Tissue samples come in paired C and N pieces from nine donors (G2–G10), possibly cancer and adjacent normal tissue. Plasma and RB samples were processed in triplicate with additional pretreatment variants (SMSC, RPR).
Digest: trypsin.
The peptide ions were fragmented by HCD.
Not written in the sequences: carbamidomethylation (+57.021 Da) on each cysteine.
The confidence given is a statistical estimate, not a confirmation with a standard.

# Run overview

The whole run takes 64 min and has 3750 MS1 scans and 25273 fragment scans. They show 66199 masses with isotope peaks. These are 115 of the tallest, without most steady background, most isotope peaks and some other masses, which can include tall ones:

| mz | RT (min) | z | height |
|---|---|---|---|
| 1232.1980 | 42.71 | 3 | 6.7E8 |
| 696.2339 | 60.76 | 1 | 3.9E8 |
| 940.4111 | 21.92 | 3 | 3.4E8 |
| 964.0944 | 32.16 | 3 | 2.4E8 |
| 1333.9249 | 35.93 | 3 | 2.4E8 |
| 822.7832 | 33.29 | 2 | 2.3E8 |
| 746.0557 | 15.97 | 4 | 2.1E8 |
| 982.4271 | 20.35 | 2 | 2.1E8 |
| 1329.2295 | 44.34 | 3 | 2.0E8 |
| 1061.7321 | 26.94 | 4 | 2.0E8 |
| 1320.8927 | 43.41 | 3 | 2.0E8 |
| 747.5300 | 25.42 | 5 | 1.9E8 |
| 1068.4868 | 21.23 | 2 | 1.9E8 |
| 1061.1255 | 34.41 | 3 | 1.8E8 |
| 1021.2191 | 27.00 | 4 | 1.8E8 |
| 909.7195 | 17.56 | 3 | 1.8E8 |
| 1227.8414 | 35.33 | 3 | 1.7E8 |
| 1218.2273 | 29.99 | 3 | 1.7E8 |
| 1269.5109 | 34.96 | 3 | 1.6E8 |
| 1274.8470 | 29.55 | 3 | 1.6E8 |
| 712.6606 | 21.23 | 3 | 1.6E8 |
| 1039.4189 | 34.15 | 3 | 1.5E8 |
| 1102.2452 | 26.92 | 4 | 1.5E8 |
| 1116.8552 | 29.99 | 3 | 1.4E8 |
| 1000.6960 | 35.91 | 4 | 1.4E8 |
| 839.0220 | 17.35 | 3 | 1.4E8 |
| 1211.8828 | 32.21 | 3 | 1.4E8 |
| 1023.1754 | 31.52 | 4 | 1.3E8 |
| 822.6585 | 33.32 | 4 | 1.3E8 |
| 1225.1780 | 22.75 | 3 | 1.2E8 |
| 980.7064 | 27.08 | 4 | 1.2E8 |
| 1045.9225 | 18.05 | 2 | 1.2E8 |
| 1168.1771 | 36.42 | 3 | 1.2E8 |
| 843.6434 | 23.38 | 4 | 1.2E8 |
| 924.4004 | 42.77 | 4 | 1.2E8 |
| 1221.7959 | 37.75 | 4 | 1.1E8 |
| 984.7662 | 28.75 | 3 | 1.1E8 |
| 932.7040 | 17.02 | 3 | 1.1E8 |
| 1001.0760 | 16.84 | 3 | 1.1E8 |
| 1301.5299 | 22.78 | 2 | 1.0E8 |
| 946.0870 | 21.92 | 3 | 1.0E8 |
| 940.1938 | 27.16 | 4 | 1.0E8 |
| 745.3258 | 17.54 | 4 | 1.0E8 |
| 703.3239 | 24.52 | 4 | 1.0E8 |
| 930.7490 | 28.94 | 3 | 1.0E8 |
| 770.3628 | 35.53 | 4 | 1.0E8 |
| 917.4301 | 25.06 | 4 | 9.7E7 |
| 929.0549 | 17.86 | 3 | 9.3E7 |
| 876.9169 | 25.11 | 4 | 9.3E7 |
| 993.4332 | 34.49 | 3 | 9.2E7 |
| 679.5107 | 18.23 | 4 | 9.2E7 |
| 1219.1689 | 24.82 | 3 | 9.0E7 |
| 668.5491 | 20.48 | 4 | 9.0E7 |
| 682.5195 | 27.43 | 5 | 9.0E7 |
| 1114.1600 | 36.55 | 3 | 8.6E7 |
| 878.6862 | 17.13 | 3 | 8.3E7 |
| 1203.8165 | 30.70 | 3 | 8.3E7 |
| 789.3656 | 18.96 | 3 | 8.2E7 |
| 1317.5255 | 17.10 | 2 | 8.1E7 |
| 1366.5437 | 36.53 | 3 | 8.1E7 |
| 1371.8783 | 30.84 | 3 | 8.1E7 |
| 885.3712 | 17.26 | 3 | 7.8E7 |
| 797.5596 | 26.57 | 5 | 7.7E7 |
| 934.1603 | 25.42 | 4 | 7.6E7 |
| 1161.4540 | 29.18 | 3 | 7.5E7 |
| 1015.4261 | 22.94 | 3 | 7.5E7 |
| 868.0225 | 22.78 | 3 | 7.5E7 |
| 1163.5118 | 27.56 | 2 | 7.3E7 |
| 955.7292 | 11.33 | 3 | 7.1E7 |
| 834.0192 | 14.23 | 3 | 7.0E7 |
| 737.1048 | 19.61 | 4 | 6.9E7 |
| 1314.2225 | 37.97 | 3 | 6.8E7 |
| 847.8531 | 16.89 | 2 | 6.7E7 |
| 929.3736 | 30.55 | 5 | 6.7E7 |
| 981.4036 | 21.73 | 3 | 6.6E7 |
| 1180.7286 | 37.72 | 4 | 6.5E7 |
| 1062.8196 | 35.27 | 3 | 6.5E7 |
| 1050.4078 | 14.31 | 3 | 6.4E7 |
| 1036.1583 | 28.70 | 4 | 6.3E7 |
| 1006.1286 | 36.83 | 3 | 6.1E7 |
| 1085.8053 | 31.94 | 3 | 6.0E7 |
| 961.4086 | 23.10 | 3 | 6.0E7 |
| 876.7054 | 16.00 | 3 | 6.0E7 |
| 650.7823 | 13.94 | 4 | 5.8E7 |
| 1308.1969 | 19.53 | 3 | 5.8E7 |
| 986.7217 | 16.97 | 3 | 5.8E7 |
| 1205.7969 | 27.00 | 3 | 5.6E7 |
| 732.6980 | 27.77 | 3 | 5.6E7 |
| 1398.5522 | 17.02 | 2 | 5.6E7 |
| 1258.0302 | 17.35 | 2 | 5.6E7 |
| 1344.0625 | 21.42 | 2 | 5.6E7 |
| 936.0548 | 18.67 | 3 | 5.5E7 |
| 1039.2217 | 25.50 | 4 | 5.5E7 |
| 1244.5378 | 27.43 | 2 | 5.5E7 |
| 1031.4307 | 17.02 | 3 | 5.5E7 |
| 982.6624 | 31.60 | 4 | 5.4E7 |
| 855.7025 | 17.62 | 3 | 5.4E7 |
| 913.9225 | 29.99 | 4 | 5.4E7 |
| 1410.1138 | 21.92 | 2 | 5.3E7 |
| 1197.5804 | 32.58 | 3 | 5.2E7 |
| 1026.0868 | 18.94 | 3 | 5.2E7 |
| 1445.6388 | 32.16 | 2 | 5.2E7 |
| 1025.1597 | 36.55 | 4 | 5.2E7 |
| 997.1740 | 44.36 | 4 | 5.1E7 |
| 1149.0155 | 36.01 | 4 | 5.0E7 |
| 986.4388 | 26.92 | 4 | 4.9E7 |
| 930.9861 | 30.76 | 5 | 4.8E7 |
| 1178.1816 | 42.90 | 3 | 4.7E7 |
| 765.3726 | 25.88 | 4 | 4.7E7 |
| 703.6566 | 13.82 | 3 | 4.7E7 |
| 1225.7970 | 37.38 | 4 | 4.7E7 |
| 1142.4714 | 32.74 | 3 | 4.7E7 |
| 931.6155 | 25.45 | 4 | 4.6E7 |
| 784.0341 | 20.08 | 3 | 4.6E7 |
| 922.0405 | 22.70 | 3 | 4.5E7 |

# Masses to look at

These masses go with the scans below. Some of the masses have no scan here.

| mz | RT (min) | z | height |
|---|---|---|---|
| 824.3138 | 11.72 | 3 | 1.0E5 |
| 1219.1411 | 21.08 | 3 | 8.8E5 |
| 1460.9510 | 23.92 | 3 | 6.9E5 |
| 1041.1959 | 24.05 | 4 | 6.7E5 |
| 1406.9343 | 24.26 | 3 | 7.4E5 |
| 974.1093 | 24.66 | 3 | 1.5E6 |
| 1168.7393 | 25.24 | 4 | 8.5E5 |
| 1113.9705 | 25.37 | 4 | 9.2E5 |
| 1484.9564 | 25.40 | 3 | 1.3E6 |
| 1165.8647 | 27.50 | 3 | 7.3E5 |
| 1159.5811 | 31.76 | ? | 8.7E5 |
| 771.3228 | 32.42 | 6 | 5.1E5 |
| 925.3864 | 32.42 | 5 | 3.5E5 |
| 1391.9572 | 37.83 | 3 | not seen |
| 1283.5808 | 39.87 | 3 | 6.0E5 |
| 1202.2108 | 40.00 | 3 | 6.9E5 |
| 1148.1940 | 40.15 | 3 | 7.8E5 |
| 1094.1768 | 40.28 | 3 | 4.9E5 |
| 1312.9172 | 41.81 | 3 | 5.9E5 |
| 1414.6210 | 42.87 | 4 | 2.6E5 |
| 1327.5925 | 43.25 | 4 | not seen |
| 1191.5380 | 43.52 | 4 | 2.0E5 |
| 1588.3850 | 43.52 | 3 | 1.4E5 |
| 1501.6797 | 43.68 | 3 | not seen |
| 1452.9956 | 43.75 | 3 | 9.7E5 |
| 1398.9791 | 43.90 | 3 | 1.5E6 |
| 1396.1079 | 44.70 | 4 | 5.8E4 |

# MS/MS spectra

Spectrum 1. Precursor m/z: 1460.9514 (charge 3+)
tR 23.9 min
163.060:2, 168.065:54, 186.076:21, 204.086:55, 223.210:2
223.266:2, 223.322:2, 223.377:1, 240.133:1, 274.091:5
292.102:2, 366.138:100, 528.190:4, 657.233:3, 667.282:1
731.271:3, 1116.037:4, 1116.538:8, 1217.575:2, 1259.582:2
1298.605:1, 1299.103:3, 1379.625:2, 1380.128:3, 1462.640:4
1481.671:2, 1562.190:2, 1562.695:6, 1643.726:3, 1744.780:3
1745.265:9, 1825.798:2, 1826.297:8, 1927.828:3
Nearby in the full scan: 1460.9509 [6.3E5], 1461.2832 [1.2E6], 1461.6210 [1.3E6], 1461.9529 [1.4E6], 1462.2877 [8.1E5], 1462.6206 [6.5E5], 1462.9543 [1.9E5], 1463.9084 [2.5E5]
Peptide candidates: no reliable match

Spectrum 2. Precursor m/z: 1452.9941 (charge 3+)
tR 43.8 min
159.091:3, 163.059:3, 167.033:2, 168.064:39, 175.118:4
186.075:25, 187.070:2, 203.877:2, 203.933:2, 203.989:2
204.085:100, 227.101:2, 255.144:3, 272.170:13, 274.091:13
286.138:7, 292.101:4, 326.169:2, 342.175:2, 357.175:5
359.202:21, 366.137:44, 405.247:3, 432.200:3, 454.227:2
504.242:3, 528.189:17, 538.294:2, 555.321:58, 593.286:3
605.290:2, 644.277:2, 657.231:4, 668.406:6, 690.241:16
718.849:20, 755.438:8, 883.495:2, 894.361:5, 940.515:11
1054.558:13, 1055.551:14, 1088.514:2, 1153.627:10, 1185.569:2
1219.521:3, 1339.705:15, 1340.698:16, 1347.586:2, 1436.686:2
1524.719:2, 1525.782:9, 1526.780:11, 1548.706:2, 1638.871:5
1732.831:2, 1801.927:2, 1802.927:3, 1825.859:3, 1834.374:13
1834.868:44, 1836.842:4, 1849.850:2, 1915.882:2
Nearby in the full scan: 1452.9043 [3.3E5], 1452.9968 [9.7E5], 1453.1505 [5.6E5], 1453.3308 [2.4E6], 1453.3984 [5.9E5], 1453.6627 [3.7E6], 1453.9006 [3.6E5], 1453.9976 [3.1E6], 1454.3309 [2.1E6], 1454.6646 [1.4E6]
Peptide candidates:
#1 DAVAFTCEPEVQNTTYLWWVNGQSLPVSPR carrying about 892 Da of N-glycan of unsettled composition: 0.90
Fragment matches: 159.09 imm(W), 168.06 oxonium HexNAc-2H2O, 175.12 y1, 186.08 oxonium HexNAc-H2O, 187.07 b2, 204.09 oxonium HexNAc, 227.10 internal EP, 255.14 y2-NH3, 272.17 y2, 286.14 b3, 326.17 internal PEV, 342.18 y3-NH3, 357.18 b4, 359.20 y3, 366.14 oxonium HexHexNAc, 454.23 internal PEVQ, 504.24 b5, 528.19 oxonium Hex2HexNAc, 538.29 y5-NH3, 555.32 y5, 605.29 b6, 668.41 y6, 755.44 y7, 883.50 y8, 894.36 b8, 940.52 y9, 1054.56 y10, 1153.63 y11, 1219.52 b11, 1339.71 y12, 1340.70 y12 isotope, 1347.59 b12, 1525.78 y13, 1526.78 y13 isotope, 1638.87 y14, 1732.83 Y0^2+, 1801.93 y15, 1802.93 y15 isotope, 1834.37 Y1^2+, 1834.87 Y1^2+ isotope

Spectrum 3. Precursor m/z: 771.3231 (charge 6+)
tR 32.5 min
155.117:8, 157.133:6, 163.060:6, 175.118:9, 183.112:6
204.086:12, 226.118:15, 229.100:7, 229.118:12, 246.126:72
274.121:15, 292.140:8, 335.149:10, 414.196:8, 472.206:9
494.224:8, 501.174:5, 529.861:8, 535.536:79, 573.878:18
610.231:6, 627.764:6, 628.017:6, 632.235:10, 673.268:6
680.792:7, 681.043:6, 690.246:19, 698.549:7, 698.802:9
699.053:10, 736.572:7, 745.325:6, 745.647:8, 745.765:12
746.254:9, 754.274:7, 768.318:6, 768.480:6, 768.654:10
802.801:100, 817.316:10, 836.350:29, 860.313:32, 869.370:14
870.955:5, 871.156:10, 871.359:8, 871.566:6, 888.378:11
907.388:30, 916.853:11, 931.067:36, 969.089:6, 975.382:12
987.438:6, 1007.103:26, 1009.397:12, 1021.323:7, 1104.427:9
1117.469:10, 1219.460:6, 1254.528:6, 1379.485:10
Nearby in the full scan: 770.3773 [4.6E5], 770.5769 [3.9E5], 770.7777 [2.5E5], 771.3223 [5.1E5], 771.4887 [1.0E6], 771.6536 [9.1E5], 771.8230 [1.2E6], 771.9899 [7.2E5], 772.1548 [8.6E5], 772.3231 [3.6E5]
Peptide candidates:
#1 CLPGHWGLSHDLLGCRPCDCDVGGALDPQCDEGTGQCHCR: 0.90
Fragment matches: 175.12 y1, 226.12 internal PQ, 229.12 internal DL, 246.13 a2, 274.12 b2, 292.14 internal PGH, 335.15 y2, 472.21 y3, 501.17 internal DPQC, 535.54 y13^3+, 573.88 y14^3+, 610.23 y10^2+, 632.24 y4, 673.27 y18^3+, 690.25 y11^2+, 745.77 y12-NH3^2+, 754.27 y12^2+, 768.32 parent-H2O^6+, 768.48 parent-NH3^6+, 768.65 parent-NH3^6+ isotope, 802.80 y13^2+, 817.32 y6, 836.35 b21^3+, 860.31 y14^2+, 869.37 b22^3+, 888.38 b23^3+, 907.39 b24^3+, 916.85 y15^2+, 931.07 b25^3+, 975.38 y8, 1007.10 b27^3+, 1009.40 y18^2+, 1104.43 y9, 1219.46 y10, 1379.49 y11

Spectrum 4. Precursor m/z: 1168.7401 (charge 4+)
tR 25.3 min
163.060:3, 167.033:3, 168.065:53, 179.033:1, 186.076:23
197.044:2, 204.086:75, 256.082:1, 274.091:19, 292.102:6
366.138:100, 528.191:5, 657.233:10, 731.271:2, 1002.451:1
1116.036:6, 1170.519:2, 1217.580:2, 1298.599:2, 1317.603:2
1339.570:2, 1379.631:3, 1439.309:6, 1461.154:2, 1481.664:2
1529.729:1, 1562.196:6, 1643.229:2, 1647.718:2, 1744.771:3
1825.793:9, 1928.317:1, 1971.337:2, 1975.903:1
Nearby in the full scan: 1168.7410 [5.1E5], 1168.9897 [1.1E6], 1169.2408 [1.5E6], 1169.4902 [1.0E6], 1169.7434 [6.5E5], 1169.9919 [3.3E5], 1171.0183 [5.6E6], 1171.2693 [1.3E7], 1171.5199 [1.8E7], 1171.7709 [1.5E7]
Peptide candidates: unknown

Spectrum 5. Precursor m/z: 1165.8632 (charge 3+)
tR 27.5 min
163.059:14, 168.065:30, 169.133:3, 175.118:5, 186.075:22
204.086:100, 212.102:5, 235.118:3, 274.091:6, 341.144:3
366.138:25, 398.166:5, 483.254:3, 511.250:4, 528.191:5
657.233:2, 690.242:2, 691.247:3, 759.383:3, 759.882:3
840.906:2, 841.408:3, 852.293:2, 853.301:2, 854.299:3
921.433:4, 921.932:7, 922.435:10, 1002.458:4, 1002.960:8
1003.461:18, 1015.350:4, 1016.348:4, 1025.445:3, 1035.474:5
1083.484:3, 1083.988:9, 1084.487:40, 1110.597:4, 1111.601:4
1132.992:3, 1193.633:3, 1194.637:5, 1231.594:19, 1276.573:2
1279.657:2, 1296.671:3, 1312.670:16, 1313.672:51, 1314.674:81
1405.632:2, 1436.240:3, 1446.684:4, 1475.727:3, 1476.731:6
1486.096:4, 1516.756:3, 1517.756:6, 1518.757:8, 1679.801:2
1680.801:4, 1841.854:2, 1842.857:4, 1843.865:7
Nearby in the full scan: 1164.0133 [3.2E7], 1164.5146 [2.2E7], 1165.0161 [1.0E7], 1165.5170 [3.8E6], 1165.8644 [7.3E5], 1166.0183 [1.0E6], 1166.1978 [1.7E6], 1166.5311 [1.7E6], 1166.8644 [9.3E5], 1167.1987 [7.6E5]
Peptide candidates:
#1 PNEGIPHSSQTQEQDCLQSQPVSNNEEMAIK: 0.90
Fragment matches: 212.10 b2, 341.14 b3, 398.17 b4, 483.25 a5, 511.25 b5, 1025.45 b18^2+, 1035.47 y9, 1132.99 b20^2+, 1231.59 y11, 1405.63 b13, 1446.68 y13

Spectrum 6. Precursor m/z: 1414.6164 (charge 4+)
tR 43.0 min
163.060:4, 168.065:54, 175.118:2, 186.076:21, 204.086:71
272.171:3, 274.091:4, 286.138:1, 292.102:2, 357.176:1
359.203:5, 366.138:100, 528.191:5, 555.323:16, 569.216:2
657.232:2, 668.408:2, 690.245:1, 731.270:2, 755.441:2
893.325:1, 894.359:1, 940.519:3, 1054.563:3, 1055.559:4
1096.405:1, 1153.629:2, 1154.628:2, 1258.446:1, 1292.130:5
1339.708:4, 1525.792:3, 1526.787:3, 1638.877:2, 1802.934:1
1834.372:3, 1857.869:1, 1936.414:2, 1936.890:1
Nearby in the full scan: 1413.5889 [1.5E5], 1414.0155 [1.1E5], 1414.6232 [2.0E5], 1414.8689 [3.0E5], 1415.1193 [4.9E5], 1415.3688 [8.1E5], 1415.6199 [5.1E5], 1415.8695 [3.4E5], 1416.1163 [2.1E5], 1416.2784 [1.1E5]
Peptide candidates: no confident match

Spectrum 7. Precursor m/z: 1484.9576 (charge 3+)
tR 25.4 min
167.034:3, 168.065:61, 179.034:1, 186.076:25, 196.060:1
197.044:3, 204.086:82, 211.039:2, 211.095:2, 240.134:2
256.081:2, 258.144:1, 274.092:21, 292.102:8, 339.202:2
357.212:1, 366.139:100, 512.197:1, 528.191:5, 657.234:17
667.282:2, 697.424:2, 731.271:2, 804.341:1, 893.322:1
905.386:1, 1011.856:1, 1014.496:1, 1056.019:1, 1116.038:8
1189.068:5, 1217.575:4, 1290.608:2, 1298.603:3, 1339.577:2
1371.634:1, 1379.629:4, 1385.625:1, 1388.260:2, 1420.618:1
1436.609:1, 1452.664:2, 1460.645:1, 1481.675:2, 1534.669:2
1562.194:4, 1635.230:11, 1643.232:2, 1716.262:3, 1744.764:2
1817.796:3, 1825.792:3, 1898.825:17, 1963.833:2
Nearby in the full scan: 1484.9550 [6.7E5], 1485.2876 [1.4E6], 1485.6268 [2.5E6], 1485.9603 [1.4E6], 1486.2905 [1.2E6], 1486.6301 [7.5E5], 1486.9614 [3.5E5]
Peptide candidates:
#1 VASVININPN(HexNAc5Hex6Fuc1NeuAc1)TTHSTGSCR: 0.90
Fragment matches: 168.07 oxonium HexNAc-2H2O, 186.08 oxonium HexNAc-H2O, 204.09 oxonium HexNAc, 240.13 b3-H2O, 258.14 b3, 274.09 oxonium NeuAc-H2O, 292.10 oxonium NeuAc, 339.20 b4-H2O, 357.21 b4, 366.14 oxonium HexHexNAc, 512.20 oxonium HexHexNAcFuc, 528.19 oxonium Hex2HexNAc, 657.23 oxonium HexHexNAcNeuAc, 667.28 y6, 697.42 b7, 804.34 y7, 905.39 y8, 1014.50 Y0^2+, 1116.04 Y1^2+, 1189.07 Y1+Fuc^2+, 1217.58 Y2^2+, 1290.61 Y2+Fuc^2+, 1298.60 Y3^2+, 1379.63 Y4^2+, 1460.65 Y5^2+

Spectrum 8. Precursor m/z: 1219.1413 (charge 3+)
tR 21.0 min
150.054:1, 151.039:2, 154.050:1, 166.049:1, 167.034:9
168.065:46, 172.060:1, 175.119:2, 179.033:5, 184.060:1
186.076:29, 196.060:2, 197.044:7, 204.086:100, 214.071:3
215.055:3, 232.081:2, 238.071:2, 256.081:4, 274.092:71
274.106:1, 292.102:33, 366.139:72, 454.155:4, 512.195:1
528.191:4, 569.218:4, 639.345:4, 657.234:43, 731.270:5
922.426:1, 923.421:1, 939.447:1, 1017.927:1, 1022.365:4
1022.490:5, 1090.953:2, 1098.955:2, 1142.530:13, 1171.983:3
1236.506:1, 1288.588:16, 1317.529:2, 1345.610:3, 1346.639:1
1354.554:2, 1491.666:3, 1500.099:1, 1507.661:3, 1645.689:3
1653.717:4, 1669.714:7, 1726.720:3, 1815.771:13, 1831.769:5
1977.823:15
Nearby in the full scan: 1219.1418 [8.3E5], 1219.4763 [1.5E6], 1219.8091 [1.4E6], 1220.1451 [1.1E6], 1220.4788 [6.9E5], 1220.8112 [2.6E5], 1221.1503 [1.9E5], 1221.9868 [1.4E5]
Peptide candidates:
#1 AN(HexNAc5Hex6Fuc1NeuAc2)DTSYIR: 0.90
Fragment matches: 168.07 oxonium HexNAc-2H2O, 175.12 y1, 186.08 oxonium HexNAc-H2O, 204.09 oxonium HexNAc, 274.09 oxonium NeuAc-H2O, 292.10 oxonium NeuAc, 366.14 oxonium HexHexNAc, 512.20 oxonium HexHexNAcFuc, 528.19 oxonium Hex2HexNAc, 639.35 y5, 657.23 oxonium HexHexNAcNeuAc, 939.45 Y0, 1142.53 Y1, 1288.59 Y1+Fuc, 1345.61 Y2, 1491.67 Y2+Fuc, 1507.66 Y3, 1669.71 Y4, 1831.77 Y5

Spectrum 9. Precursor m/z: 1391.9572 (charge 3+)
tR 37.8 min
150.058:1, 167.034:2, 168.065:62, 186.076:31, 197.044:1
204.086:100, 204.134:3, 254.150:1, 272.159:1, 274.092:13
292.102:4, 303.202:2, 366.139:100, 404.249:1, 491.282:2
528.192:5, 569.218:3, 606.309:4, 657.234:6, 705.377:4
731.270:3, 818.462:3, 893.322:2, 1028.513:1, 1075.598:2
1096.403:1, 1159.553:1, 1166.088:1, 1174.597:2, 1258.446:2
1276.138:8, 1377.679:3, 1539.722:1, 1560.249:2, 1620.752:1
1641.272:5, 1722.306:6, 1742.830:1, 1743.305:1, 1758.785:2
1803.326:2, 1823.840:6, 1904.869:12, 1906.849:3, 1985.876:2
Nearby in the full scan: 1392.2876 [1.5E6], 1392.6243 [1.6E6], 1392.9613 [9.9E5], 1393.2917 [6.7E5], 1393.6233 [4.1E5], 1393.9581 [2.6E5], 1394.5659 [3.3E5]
Peptide candidates:
#1 GLTLQNSQWMNGTVIVDSTVGK, glycosylated (about 1826 Da of glycan, composition uncertain): 0.90
Fragment matches: 168.07 oxonium HexNAc-2H2O, 186.08 oxonium HexNAc-H2O, 204.09 oxonium HexNAc, 204.13 y2, 254.15 b3-H2O, 272.16 b3, 303.20 y3, 366.14 oxonium HexHexNAc, 404.25 y4, 491.28 y5, 528.19 oxonium Hex2HexNAc, 606.31 y6, 705.38 y7, 818.46 y8, 1028.51 b9, 1075.60 y11, 1159.55 b10, 1174.60 Y0^2+, 1276.14 Y1^2+, 1377.68 Y2^2+, 1539.72 Y4^2+, 1620.75 Y5^2+

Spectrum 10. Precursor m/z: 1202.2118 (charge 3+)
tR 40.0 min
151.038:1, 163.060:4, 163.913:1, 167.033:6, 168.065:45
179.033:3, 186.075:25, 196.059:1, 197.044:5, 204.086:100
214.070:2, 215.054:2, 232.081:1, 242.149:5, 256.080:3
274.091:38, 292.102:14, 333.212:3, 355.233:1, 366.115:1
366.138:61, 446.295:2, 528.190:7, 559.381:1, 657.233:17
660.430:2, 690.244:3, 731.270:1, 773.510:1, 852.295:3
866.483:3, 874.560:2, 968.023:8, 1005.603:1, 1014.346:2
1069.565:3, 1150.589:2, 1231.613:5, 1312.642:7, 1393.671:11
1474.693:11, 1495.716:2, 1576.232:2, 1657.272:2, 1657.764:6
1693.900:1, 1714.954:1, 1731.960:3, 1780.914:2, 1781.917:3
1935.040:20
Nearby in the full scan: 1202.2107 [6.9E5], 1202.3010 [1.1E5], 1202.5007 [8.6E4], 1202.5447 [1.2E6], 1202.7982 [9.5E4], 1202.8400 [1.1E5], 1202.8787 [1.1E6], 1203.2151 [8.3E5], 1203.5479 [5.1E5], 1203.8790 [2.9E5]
Peptide candidates:
#1 LQLSNGN(HexNAc3Hex6NeuAc1)MTLTLLSVK: 0.90
Fragment matches: 168.07 oxonium HexNAc-2H2O, 186.08 oxonium HexNAc-H2O, 204.09 oxonium HexNAc, 242.15 b2, 274.09 oxonium NeuAc-H2O, 292.10 oxonium NeuAc, 333.21 y3, 355.23 b3, 366.14 oxonium HexHexNAc, 446.30 y4, 528.19 oxonium Hex2HexNAc, 559.38 y5, 657.23 oxonium HexHexNAcNeuAc, 660.43 y6, 773.51 y7, 866.48 Y0^2+, 874.56 y8, 968.02 Y1^2+, 1005.60 y9, 1069.57 Y2^2+, 1150.59 Y3^2+, 1231.61 Y4^2+, 1312.64 Y5^2+, 1731.96 Y0, 1935.04 Y1

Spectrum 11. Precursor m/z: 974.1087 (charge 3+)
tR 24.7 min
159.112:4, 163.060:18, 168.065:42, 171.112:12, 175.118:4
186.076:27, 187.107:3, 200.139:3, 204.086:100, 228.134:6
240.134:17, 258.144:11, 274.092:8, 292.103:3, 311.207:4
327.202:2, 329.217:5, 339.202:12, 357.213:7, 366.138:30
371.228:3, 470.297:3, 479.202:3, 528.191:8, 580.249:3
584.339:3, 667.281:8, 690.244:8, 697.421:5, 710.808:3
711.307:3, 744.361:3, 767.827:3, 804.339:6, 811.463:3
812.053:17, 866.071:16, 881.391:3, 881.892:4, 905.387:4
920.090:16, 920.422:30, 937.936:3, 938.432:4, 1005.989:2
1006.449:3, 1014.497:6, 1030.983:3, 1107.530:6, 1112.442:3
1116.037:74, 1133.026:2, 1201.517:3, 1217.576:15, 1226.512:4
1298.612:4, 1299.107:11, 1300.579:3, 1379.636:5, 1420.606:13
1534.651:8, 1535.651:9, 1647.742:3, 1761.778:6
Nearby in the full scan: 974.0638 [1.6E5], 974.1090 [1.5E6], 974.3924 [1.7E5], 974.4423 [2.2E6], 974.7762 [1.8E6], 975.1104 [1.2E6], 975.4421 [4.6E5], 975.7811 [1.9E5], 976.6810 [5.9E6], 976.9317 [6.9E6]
Peptide candidates:
#1 VASVININPNTTHSTGSCR plus an N-glycan near 892 Da; its composition is open: 0.90
Fragment matches: 159.11 internal SV-CO, 168.07 oxonium HexNAc-2H2O, 171.11 b2, 175.12 y1, 186.08 oxonium HexNAc-H2O, 187.11 internal SV, 200.14 internal IN-CO, 204.09 oxonium HexNAc, 228.13 internal IN, 240.13 b3-H2O, 258.14 b3, 327.20 internal VIN, 329.22 a4, 339.20 b4-H2O, 357.21 b4, 366.14 oxonium HexHexNAc, 371.23 internal ASVI, 470.30 b5, 479.20 y4, 528.19 oxonium Hex2HexNAc, 580.25 y5, 584.34 b6, 667.28 y6, 697.42 b7, 744.36 Y1^3+, 804.34 y7, 811.46 b8, 812.05 Y2^3+, 866.07 Y3^3+, 905.39 y8, 920.09 Y4^3+, 920.42 Y4^3+ isotope, 1014.50 Y0^2+, 1116.04 Y1^2+, 1217.58 Y2^2+, 1298.61 Y3^2+, 1299.11 Y3^2+ isotope, 1379.64 Y4^2+

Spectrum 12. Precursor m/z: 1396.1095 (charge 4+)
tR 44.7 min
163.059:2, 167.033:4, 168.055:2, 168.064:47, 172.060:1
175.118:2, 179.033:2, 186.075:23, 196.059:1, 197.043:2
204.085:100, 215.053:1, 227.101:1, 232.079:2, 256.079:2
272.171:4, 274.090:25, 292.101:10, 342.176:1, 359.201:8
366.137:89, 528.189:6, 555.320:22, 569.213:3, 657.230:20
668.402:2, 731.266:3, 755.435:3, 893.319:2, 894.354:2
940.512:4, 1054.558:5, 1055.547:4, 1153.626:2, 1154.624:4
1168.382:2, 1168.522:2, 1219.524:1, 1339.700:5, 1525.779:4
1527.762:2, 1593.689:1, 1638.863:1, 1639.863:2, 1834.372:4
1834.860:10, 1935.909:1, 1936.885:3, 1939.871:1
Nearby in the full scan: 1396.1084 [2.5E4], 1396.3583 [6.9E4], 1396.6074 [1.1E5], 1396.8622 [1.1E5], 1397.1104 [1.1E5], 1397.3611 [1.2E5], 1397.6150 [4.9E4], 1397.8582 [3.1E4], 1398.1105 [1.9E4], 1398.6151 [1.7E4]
Peptide candidates:
#1 DAVAFTCEPEVQN(HexNAc5Hex5NeuAc1)TTYLWWVNGQSLPVSPR: 0.90
Fragment matches: 168.06 oxonium HexNAc-2H2O, 175.12 y1, 186.08 oxonium HexNAc-H2O, 204.09 oxonium HexNAc, 227.10 internal EP, 272.17 y2, 274.09 oxonium NeuAc-H2O, 292.10 oxonium NeuAc, 342.18 y3-NH3, 359.20 y3, 366.14 oxonium HexHexNAc, 528.19 oxonium Hex2HexNAc, 555.32 y5, 657.23 oxonium HexHexNAcNeuAc, 668.40 y6, 755.44 y7, 894.35 b8, 940.51 y9, 1054.56 y10, 1153.63 y11, 1219.52 b11, 1339.70 y12, 1525.78 y13, 1638.86 y14, 1639.86 y14 isotope, 1834.37 Y1^2+, 1834.86 Y1^2+ isotope, 1935.91 Y2^2+, 1939.87 b17

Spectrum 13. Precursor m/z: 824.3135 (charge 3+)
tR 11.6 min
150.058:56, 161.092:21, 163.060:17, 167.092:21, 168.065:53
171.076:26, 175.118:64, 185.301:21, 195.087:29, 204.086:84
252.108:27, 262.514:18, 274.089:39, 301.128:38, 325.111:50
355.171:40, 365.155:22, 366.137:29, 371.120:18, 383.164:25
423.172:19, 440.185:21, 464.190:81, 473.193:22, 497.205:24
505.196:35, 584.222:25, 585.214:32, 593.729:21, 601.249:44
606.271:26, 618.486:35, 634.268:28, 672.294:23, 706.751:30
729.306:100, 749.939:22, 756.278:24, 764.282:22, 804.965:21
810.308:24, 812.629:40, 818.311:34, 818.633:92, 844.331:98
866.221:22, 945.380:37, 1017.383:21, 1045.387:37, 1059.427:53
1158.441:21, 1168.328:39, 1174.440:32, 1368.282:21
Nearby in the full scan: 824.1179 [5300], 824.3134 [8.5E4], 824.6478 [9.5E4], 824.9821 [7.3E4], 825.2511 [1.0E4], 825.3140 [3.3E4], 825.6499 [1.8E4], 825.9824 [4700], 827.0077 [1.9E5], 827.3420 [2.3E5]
Peptide candidates:
#1 STGHGGHCTNCQDNTDGAHCER: 0.99
Fragment matches: 161.09 a2, 167.09 internal GH-CO, 171.08 b2-H2O, 175.12 y1, 195.09 internal GH, 252.11 internal GHG, 301.13 y4^2+, 355.17 a4, 365.16 y6^2+, 383.16 b4, 440.19 b5, 464.19 y3, 473.19 y8^2+, 497.21 b6, 505.20 b10^2+, 584.22 y4-NH3, 585.21 b11^2+, 601.25 y4, 606.27 a7, 634.27 b7, 672.29 y5, 706.75 b13^2+, 729.31 y6, 818.31 parent-H2O^3+, 818.63 parent-NH3^3+, 844.33 y7, 945.38 y8, 1059.43 y9, 1174.44 y10

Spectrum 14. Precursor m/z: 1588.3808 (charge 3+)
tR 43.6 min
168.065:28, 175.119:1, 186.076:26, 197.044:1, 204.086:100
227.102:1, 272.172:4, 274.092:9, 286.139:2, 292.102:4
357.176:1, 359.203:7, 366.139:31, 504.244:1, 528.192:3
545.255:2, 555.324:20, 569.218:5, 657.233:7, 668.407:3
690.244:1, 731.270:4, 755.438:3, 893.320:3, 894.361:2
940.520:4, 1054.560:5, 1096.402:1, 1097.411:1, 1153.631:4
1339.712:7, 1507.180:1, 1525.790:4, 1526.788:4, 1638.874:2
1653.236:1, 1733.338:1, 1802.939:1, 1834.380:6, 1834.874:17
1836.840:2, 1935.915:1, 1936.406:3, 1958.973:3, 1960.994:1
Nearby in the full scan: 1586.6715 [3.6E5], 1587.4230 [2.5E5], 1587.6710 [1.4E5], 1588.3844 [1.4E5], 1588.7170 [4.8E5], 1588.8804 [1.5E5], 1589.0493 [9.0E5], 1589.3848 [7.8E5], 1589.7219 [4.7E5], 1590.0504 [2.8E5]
Peptide candidates:
#1 DAVAFTCEPEVQNTTYLWWVNGQSLPVSPR carrying about 1298 Da of N-glycan of unsettled composition: 0.90
Fragment matches: 168.07 oxonium HexNAc-2H2O, 175.12 y1, 186.08 oxonium HexNAc-H2O, 204.09 oxonium HexNAc, 227.10 internal EP, 272.17 y2, 286.14 b3, 357.18 b4, 359.20 y3, 366.14 oxonium HexHexNAc, 504.24 b5, 528.19 oxonium Hex2HexNAc, 555.32 y5, 668.41 y6, 755.44 y7, 894.36 b8, 940.52 y9, 1054.56 y10, 1153.63 y11, 1339.71 y12, 1525.79 y13, 1526.79 y13 isotope, 1638.87 y14, 1834.38 Y1^2+, 1834.87 Y1^2+ isotope, 1935.92 Y2^2+, 1936.41 Y2^2+ isotope

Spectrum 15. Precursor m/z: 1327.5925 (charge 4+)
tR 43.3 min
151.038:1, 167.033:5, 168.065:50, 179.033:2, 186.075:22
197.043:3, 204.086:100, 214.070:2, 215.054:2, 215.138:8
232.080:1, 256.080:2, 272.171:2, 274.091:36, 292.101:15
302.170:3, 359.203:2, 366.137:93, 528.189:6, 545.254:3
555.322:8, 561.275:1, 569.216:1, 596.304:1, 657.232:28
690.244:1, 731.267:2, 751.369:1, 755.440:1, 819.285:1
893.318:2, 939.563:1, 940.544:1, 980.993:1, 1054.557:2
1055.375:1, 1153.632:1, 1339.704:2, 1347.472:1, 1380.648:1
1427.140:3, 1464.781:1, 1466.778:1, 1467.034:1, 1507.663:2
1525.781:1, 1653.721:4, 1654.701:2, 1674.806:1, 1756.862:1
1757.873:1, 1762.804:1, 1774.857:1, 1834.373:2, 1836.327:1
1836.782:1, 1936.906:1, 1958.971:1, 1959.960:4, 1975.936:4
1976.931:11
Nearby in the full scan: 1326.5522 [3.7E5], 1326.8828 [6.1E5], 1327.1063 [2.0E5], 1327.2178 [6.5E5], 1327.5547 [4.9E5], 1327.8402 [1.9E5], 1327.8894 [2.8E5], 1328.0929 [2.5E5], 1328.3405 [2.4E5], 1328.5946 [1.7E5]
Peptide candidates: unassigned

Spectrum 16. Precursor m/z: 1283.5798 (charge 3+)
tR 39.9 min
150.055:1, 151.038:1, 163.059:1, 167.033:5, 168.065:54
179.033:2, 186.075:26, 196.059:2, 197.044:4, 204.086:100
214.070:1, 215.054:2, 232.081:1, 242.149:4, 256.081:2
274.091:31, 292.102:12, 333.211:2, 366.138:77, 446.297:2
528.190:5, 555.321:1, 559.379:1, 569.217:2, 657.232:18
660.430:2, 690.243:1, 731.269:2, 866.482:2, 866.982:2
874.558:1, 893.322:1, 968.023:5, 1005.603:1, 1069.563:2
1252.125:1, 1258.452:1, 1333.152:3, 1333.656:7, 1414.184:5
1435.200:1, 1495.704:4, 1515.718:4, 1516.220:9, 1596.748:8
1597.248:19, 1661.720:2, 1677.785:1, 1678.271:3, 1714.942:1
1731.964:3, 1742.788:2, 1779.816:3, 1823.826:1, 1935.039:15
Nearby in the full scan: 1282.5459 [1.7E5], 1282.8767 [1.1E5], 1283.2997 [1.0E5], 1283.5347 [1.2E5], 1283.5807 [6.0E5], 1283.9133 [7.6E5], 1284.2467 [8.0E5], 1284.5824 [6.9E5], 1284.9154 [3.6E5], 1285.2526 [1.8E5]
Peptide candidates:
#1 LQLSNGN(HexNAc5Hex5NeuAc1)MTLTLLSVK: 0.90
Fragment matches: 168.07 oxonium HexNAc-2H2O, 186.08 oxonium HexNAc-H2O, 204.09 oxonium HexNAc, 242.15 b2, 274.09 oxonium NeuAc-H2O, 292.10 oxonium NeuAc, 333.21 y3, 366.14 oxonium HexHexNAc, 446.30 y4, 528.19 oxonium Hex2HexNAc, 559.38 y5, 657.23 oxonium HexHexNAcNeuAc, 660.43 y6, 866.48 Y0^2+, 866.98 Y0^2+ isotope, 874.56 y8, 968.02 Y1^2+, 1005.60 y9, 1069.56 Y2^2+, 1731.96 Y0, 1935.04 Y1

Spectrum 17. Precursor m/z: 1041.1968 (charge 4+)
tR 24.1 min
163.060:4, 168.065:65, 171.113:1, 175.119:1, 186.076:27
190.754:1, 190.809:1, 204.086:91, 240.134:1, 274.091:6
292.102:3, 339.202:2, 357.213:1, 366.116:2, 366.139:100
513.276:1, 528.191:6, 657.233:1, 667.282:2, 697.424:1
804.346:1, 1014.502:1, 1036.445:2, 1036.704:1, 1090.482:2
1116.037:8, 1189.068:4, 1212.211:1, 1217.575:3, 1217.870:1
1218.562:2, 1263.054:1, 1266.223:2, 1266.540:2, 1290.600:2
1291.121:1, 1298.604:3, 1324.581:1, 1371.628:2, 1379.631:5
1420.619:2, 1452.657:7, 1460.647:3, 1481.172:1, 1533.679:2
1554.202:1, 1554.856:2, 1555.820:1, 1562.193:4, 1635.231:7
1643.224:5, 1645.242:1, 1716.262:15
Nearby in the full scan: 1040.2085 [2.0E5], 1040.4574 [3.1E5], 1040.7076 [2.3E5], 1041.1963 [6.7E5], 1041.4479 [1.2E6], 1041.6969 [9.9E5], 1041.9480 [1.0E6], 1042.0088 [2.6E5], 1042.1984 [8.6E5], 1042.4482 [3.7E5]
Peptide candidates:
#1 VASVININPNTTHSTGSCR carrying about 2134 Da of N-glycan of unsettled composition: 0.90
Fragment matches: 168.07 oxonium HexNAc-2H2O, 171.11 b2, 175.12 y1, 186.08 oxonium HexNAc-H2O, 204.09 oxonium HexNAc, 240.13 b3-H2O, 339.20 b4-H2O, 357.21 b4, 366.14 oxonium HexHexNAc, 528.19 oxonium Hex2HexNAc, 667.28 y6, 697.42 b7, 804.35 y7, 1014.50 Y0^2+, 1116.04 Y1^2+, 1189.07 Y1+Fuc^2+, 1217.58 Y2^2+, 1290.60 Y2+Fuc^2+, 1298.60 Y3^2+, 1379.63 Y4^2+, 1460.65 Y5^2+

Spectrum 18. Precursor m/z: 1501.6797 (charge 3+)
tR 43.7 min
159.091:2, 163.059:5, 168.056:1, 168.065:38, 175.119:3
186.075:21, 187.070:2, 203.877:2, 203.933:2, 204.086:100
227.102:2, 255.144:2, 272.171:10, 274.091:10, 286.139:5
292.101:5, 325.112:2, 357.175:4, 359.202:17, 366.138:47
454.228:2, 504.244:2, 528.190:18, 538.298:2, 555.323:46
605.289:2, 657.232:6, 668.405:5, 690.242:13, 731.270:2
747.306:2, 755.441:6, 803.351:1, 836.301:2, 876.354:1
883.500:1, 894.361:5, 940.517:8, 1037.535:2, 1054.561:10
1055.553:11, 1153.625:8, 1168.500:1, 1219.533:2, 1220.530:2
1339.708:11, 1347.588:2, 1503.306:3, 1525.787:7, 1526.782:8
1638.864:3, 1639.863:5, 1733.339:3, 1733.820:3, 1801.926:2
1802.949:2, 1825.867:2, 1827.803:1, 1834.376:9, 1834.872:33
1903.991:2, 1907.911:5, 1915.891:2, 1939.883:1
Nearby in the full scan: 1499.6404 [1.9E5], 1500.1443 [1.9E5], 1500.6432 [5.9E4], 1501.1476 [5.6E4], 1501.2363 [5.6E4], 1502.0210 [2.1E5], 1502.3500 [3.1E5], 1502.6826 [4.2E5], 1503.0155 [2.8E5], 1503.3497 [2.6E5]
Peptide candidates: unassigned

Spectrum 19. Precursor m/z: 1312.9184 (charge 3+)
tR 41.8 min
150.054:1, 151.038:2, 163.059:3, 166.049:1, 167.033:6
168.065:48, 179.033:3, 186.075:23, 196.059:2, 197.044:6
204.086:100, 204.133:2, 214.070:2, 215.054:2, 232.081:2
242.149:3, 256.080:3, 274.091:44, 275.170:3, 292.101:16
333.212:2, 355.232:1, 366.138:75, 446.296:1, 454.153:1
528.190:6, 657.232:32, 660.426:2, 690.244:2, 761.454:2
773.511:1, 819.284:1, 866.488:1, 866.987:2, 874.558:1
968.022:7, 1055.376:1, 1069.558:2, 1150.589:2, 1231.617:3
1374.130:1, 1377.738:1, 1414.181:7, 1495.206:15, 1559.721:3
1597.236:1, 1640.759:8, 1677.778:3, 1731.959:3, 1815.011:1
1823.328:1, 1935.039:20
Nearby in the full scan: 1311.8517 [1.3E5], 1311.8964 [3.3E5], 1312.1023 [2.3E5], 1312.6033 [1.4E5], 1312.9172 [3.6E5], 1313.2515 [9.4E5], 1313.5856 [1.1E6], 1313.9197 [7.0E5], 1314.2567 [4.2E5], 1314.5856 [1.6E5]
Peptide candidates:
#1 LQLSNGN(HexNAc4Hex5NeuAc2)MTLTLLSVK: 0.90
Fragment matches: 168.07 oxonium HexNAc-2H2O, 186.08 oxonium HexNAc-H2O, 204.09 oxonium HexNAc, 242.15 b2, 274.09 oxonium NeuAc-H2O, 292.10 oxonium NeuAc, 333.21 y3, 355.23 b3, 366.14 oxonium HexHexNAc, 446.30 y4, 528.19 oxonium Hex2HexNAc, 657.23 oxonium HexHexNAcNeuAc, 660.43 y6, 773.51 y7, 866.49 Y0^2+, 866.99 Y0^2+ isotope, 874.56 y8, 968.02 Y1^2+, 1069.56 Y2^2+, 1150.59 Y3^2+, 1231.62 Y4^2+, 1377.74 y13, 1731.96 Y0, 1935.04 Y1

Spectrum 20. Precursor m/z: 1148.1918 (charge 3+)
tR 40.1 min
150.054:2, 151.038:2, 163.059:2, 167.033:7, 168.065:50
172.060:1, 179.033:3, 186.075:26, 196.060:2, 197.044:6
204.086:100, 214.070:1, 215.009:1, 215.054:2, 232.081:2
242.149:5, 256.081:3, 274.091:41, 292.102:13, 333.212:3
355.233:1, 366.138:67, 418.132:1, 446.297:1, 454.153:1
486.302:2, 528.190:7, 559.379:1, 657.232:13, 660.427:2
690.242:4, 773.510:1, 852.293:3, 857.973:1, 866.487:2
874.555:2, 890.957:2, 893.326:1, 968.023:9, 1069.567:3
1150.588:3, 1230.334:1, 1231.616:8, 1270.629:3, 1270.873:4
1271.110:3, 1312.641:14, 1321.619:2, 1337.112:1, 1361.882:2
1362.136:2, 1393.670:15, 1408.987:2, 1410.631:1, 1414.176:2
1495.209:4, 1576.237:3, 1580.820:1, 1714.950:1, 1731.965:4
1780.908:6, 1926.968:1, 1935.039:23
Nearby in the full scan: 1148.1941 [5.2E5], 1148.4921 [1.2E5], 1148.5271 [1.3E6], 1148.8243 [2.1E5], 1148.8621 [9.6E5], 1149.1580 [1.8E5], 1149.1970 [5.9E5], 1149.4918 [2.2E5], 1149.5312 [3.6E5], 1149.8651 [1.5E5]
Peptide candidates:
#1 LQLSNGN(HexNAc3Hex5NeuAc1)MTLTLLSVK: 0.90
Fragment matches: 168.07 oxonium HexNAc-2H2O, 186.08 oxonium HexNAc-H2O, 204.09 oxonium HexNAc, 242.15 b2, 274.09 oxonium NeuAc-H2O, 292.10 oxonium NeuAc, 333.21 y3, 355.23 b3, 366.14 oxonium HexHexNAc, 446.30 y4, 528.19 oxonium Hex2HexNAc, 559.38 y5, 657.23 oxonium HexHexNAcNeuAc, 660.43 y6, 773.51 y7, 866.49 Y0^2+, 874.56 y8, 968.02 Y1^2+, 1069.57 Y2^2+, 1150.59 Y3^2+, 1231.62 Y4^2+, 1312.64 Y5^2+, 1731.97 Y0, 1935.04 Y1

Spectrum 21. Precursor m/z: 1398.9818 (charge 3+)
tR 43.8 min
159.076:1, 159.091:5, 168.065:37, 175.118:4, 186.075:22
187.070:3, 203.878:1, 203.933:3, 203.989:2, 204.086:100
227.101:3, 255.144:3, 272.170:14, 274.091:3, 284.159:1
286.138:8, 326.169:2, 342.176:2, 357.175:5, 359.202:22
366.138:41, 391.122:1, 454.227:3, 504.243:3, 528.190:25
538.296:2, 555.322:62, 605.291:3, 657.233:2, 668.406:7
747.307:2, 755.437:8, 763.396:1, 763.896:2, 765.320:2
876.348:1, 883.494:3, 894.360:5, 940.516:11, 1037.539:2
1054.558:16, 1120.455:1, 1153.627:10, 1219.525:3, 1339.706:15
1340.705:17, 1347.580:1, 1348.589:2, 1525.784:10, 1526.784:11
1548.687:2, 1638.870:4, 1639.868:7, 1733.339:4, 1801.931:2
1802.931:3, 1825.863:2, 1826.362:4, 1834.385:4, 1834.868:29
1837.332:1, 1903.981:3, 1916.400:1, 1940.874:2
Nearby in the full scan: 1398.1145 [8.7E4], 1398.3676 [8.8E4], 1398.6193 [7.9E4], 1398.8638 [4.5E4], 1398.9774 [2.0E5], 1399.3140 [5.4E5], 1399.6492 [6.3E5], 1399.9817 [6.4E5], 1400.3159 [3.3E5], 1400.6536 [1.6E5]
Peptide candidates: unidentified

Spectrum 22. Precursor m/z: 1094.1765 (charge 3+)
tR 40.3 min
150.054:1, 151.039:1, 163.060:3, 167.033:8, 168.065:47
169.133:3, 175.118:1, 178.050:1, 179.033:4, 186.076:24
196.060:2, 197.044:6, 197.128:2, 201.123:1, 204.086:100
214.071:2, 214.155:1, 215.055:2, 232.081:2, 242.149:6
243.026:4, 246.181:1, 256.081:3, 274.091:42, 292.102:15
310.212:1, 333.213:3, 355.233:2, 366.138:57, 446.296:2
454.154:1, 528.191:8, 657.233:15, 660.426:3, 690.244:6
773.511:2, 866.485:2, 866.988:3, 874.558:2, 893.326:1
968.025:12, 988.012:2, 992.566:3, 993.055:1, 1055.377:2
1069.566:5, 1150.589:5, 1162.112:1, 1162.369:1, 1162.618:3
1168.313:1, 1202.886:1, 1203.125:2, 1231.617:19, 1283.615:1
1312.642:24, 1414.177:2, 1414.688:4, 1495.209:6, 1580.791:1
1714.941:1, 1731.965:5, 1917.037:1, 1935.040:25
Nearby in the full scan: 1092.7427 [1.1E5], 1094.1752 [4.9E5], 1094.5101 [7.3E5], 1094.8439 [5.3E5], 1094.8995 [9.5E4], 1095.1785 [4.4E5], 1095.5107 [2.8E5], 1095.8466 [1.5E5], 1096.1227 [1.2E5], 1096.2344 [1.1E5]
Peptide candidates:
#1 LQLSNGN(HexNAc3Hex4NeuAc1)MTLTLLSVK: 0.90
Fragment matches: 168.07 oxonium HexNAc-2H2O, 186.08 oxonium HexNAc-H2O, 201.12 internal LS, 204.09 oxonium HexNAc, 214.16 a2, 242.15 b2, 246.18 y2, 274.09 oxonium NeuAc-H2O, 292.10 oxonium NeuAc, 333.21 y3, 355.23 b3, 366.14 oxonium HexHexNAc, 446.30 y4, 528.19 oxonium Hex2HexNAc, 657.23 oxonium HexHexNAcNeuAc, 660.43 y6, 773.51 y7, 866.49 Y0^2+, 866.99 Y0^2+ isotope, 874.56 y8, 968.03 Y1^2+, 1069.57 Y2^2+, 1150.59 Y3^2+, 1231.62 Y4^2+, 1312.64 Y5^2+, 1731.97 Y0, 1935.04 Y1

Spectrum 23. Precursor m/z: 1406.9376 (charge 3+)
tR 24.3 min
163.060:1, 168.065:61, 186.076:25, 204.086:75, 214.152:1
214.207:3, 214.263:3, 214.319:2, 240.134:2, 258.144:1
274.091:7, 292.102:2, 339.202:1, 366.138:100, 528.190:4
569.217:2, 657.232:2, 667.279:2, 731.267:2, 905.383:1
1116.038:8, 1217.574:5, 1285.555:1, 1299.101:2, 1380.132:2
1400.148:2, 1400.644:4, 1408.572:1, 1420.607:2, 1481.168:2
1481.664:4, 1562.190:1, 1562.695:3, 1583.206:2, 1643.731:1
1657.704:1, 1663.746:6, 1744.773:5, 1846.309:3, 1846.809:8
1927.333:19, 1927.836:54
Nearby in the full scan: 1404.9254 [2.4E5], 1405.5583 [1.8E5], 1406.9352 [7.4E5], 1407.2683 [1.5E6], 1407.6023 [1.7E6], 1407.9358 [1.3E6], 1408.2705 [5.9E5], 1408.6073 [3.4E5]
Peptide candidates: not identified

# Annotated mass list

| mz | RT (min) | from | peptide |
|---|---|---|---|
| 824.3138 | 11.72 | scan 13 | STGHGGHCTNCQDNTDGAHCER |
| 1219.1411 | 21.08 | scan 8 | AN(HexNAc5Hex6Fuc1NeuAc2)DTSYIR |
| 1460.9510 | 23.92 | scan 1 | no label |
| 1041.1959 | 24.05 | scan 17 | VASVININPNTTHSTGSCR, glycosylated (about 2134 Da of glycan, composition uncertain) |
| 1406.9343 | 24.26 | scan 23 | no label |
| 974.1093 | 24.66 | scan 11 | VASVININPNTTHSTGSCR carrying about 892 Da of N-glycan of unsettled composition |
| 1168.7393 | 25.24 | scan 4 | no label |
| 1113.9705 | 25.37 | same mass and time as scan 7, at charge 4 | VASVININPN(HexNAc5Hex6Fuc1NeuAc1)TTHSTGSCR |
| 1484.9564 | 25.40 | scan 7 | VASVININPN(HexNAc5Hex6Fuc1NeuAc1)TTHSTGSCR |
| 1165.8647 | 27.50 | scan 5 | PNEGIPHSSQTQEQDCLQSQPVSNNEEMAIK |
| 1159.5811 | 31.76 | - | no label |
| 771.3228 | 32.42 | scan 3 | CLPGHWGLSHDLLGCRPCDCDVGGALDPQCDEGTGQCHCR |
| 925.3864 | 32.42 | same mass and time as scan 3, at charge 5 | CLPGHWGLSHDLLGCRPCDCDVGGALDPQCDEGTGQCHCR |
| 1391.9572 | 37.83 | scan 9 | GLTLQNSQWMNGTVIVDSTVGK with an N-glycan of about 1826 Da, composition not settled |
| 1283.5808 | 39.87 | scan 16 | LQLSNGN(HexNAc5Hex5NeuAc1)MTLTLLSVK |
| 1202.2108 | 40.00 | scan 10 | LQLSNGN(HexNAc3Hex6NeuAc1)MTLTLLSVK |
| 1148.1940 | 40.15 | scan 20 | LQLSNGN(HexNAc3Hex5NeuAc1)MTLTLLSVK |
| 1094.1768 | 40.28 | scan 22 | LQLSNGN(HexNAc3Hex4NeuAc1)MTLTLLSVK |
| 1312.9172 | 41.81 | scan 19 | LQLSNGN(HexNAc4Hex5NeuAc2)MTLTLLSVK |
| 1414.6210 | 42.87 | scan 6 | no label |
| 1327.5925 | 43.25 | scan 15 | no label |
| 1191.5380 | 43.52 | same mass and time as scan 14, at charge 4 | DAVAFTCEPEVQNTTYLWWVNGQSLPVSPR, glycosylated (about 1298 Da of glycan, composition uncertain) |
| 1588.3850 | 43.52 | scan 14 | DAVAFTCEPEVQNTTYLWWVNGQSLPVSPR, glycosylated (about 1298 Da of glycan, composition uncertain) |
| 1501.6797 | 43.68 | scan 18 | no label |
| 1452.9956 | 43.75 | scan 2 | DAVAFTCEPEVQNTTYLWWVNGQSLPVSPR with an N-glycan of about 892 Da, composition not settled |
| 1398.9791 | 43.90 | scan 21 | no label |
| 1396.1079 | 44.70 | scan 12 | DAVAFTCEPEVQN(HexNAc5Hex5NeuAc1)TTYLWWVNGQSLPVSPR |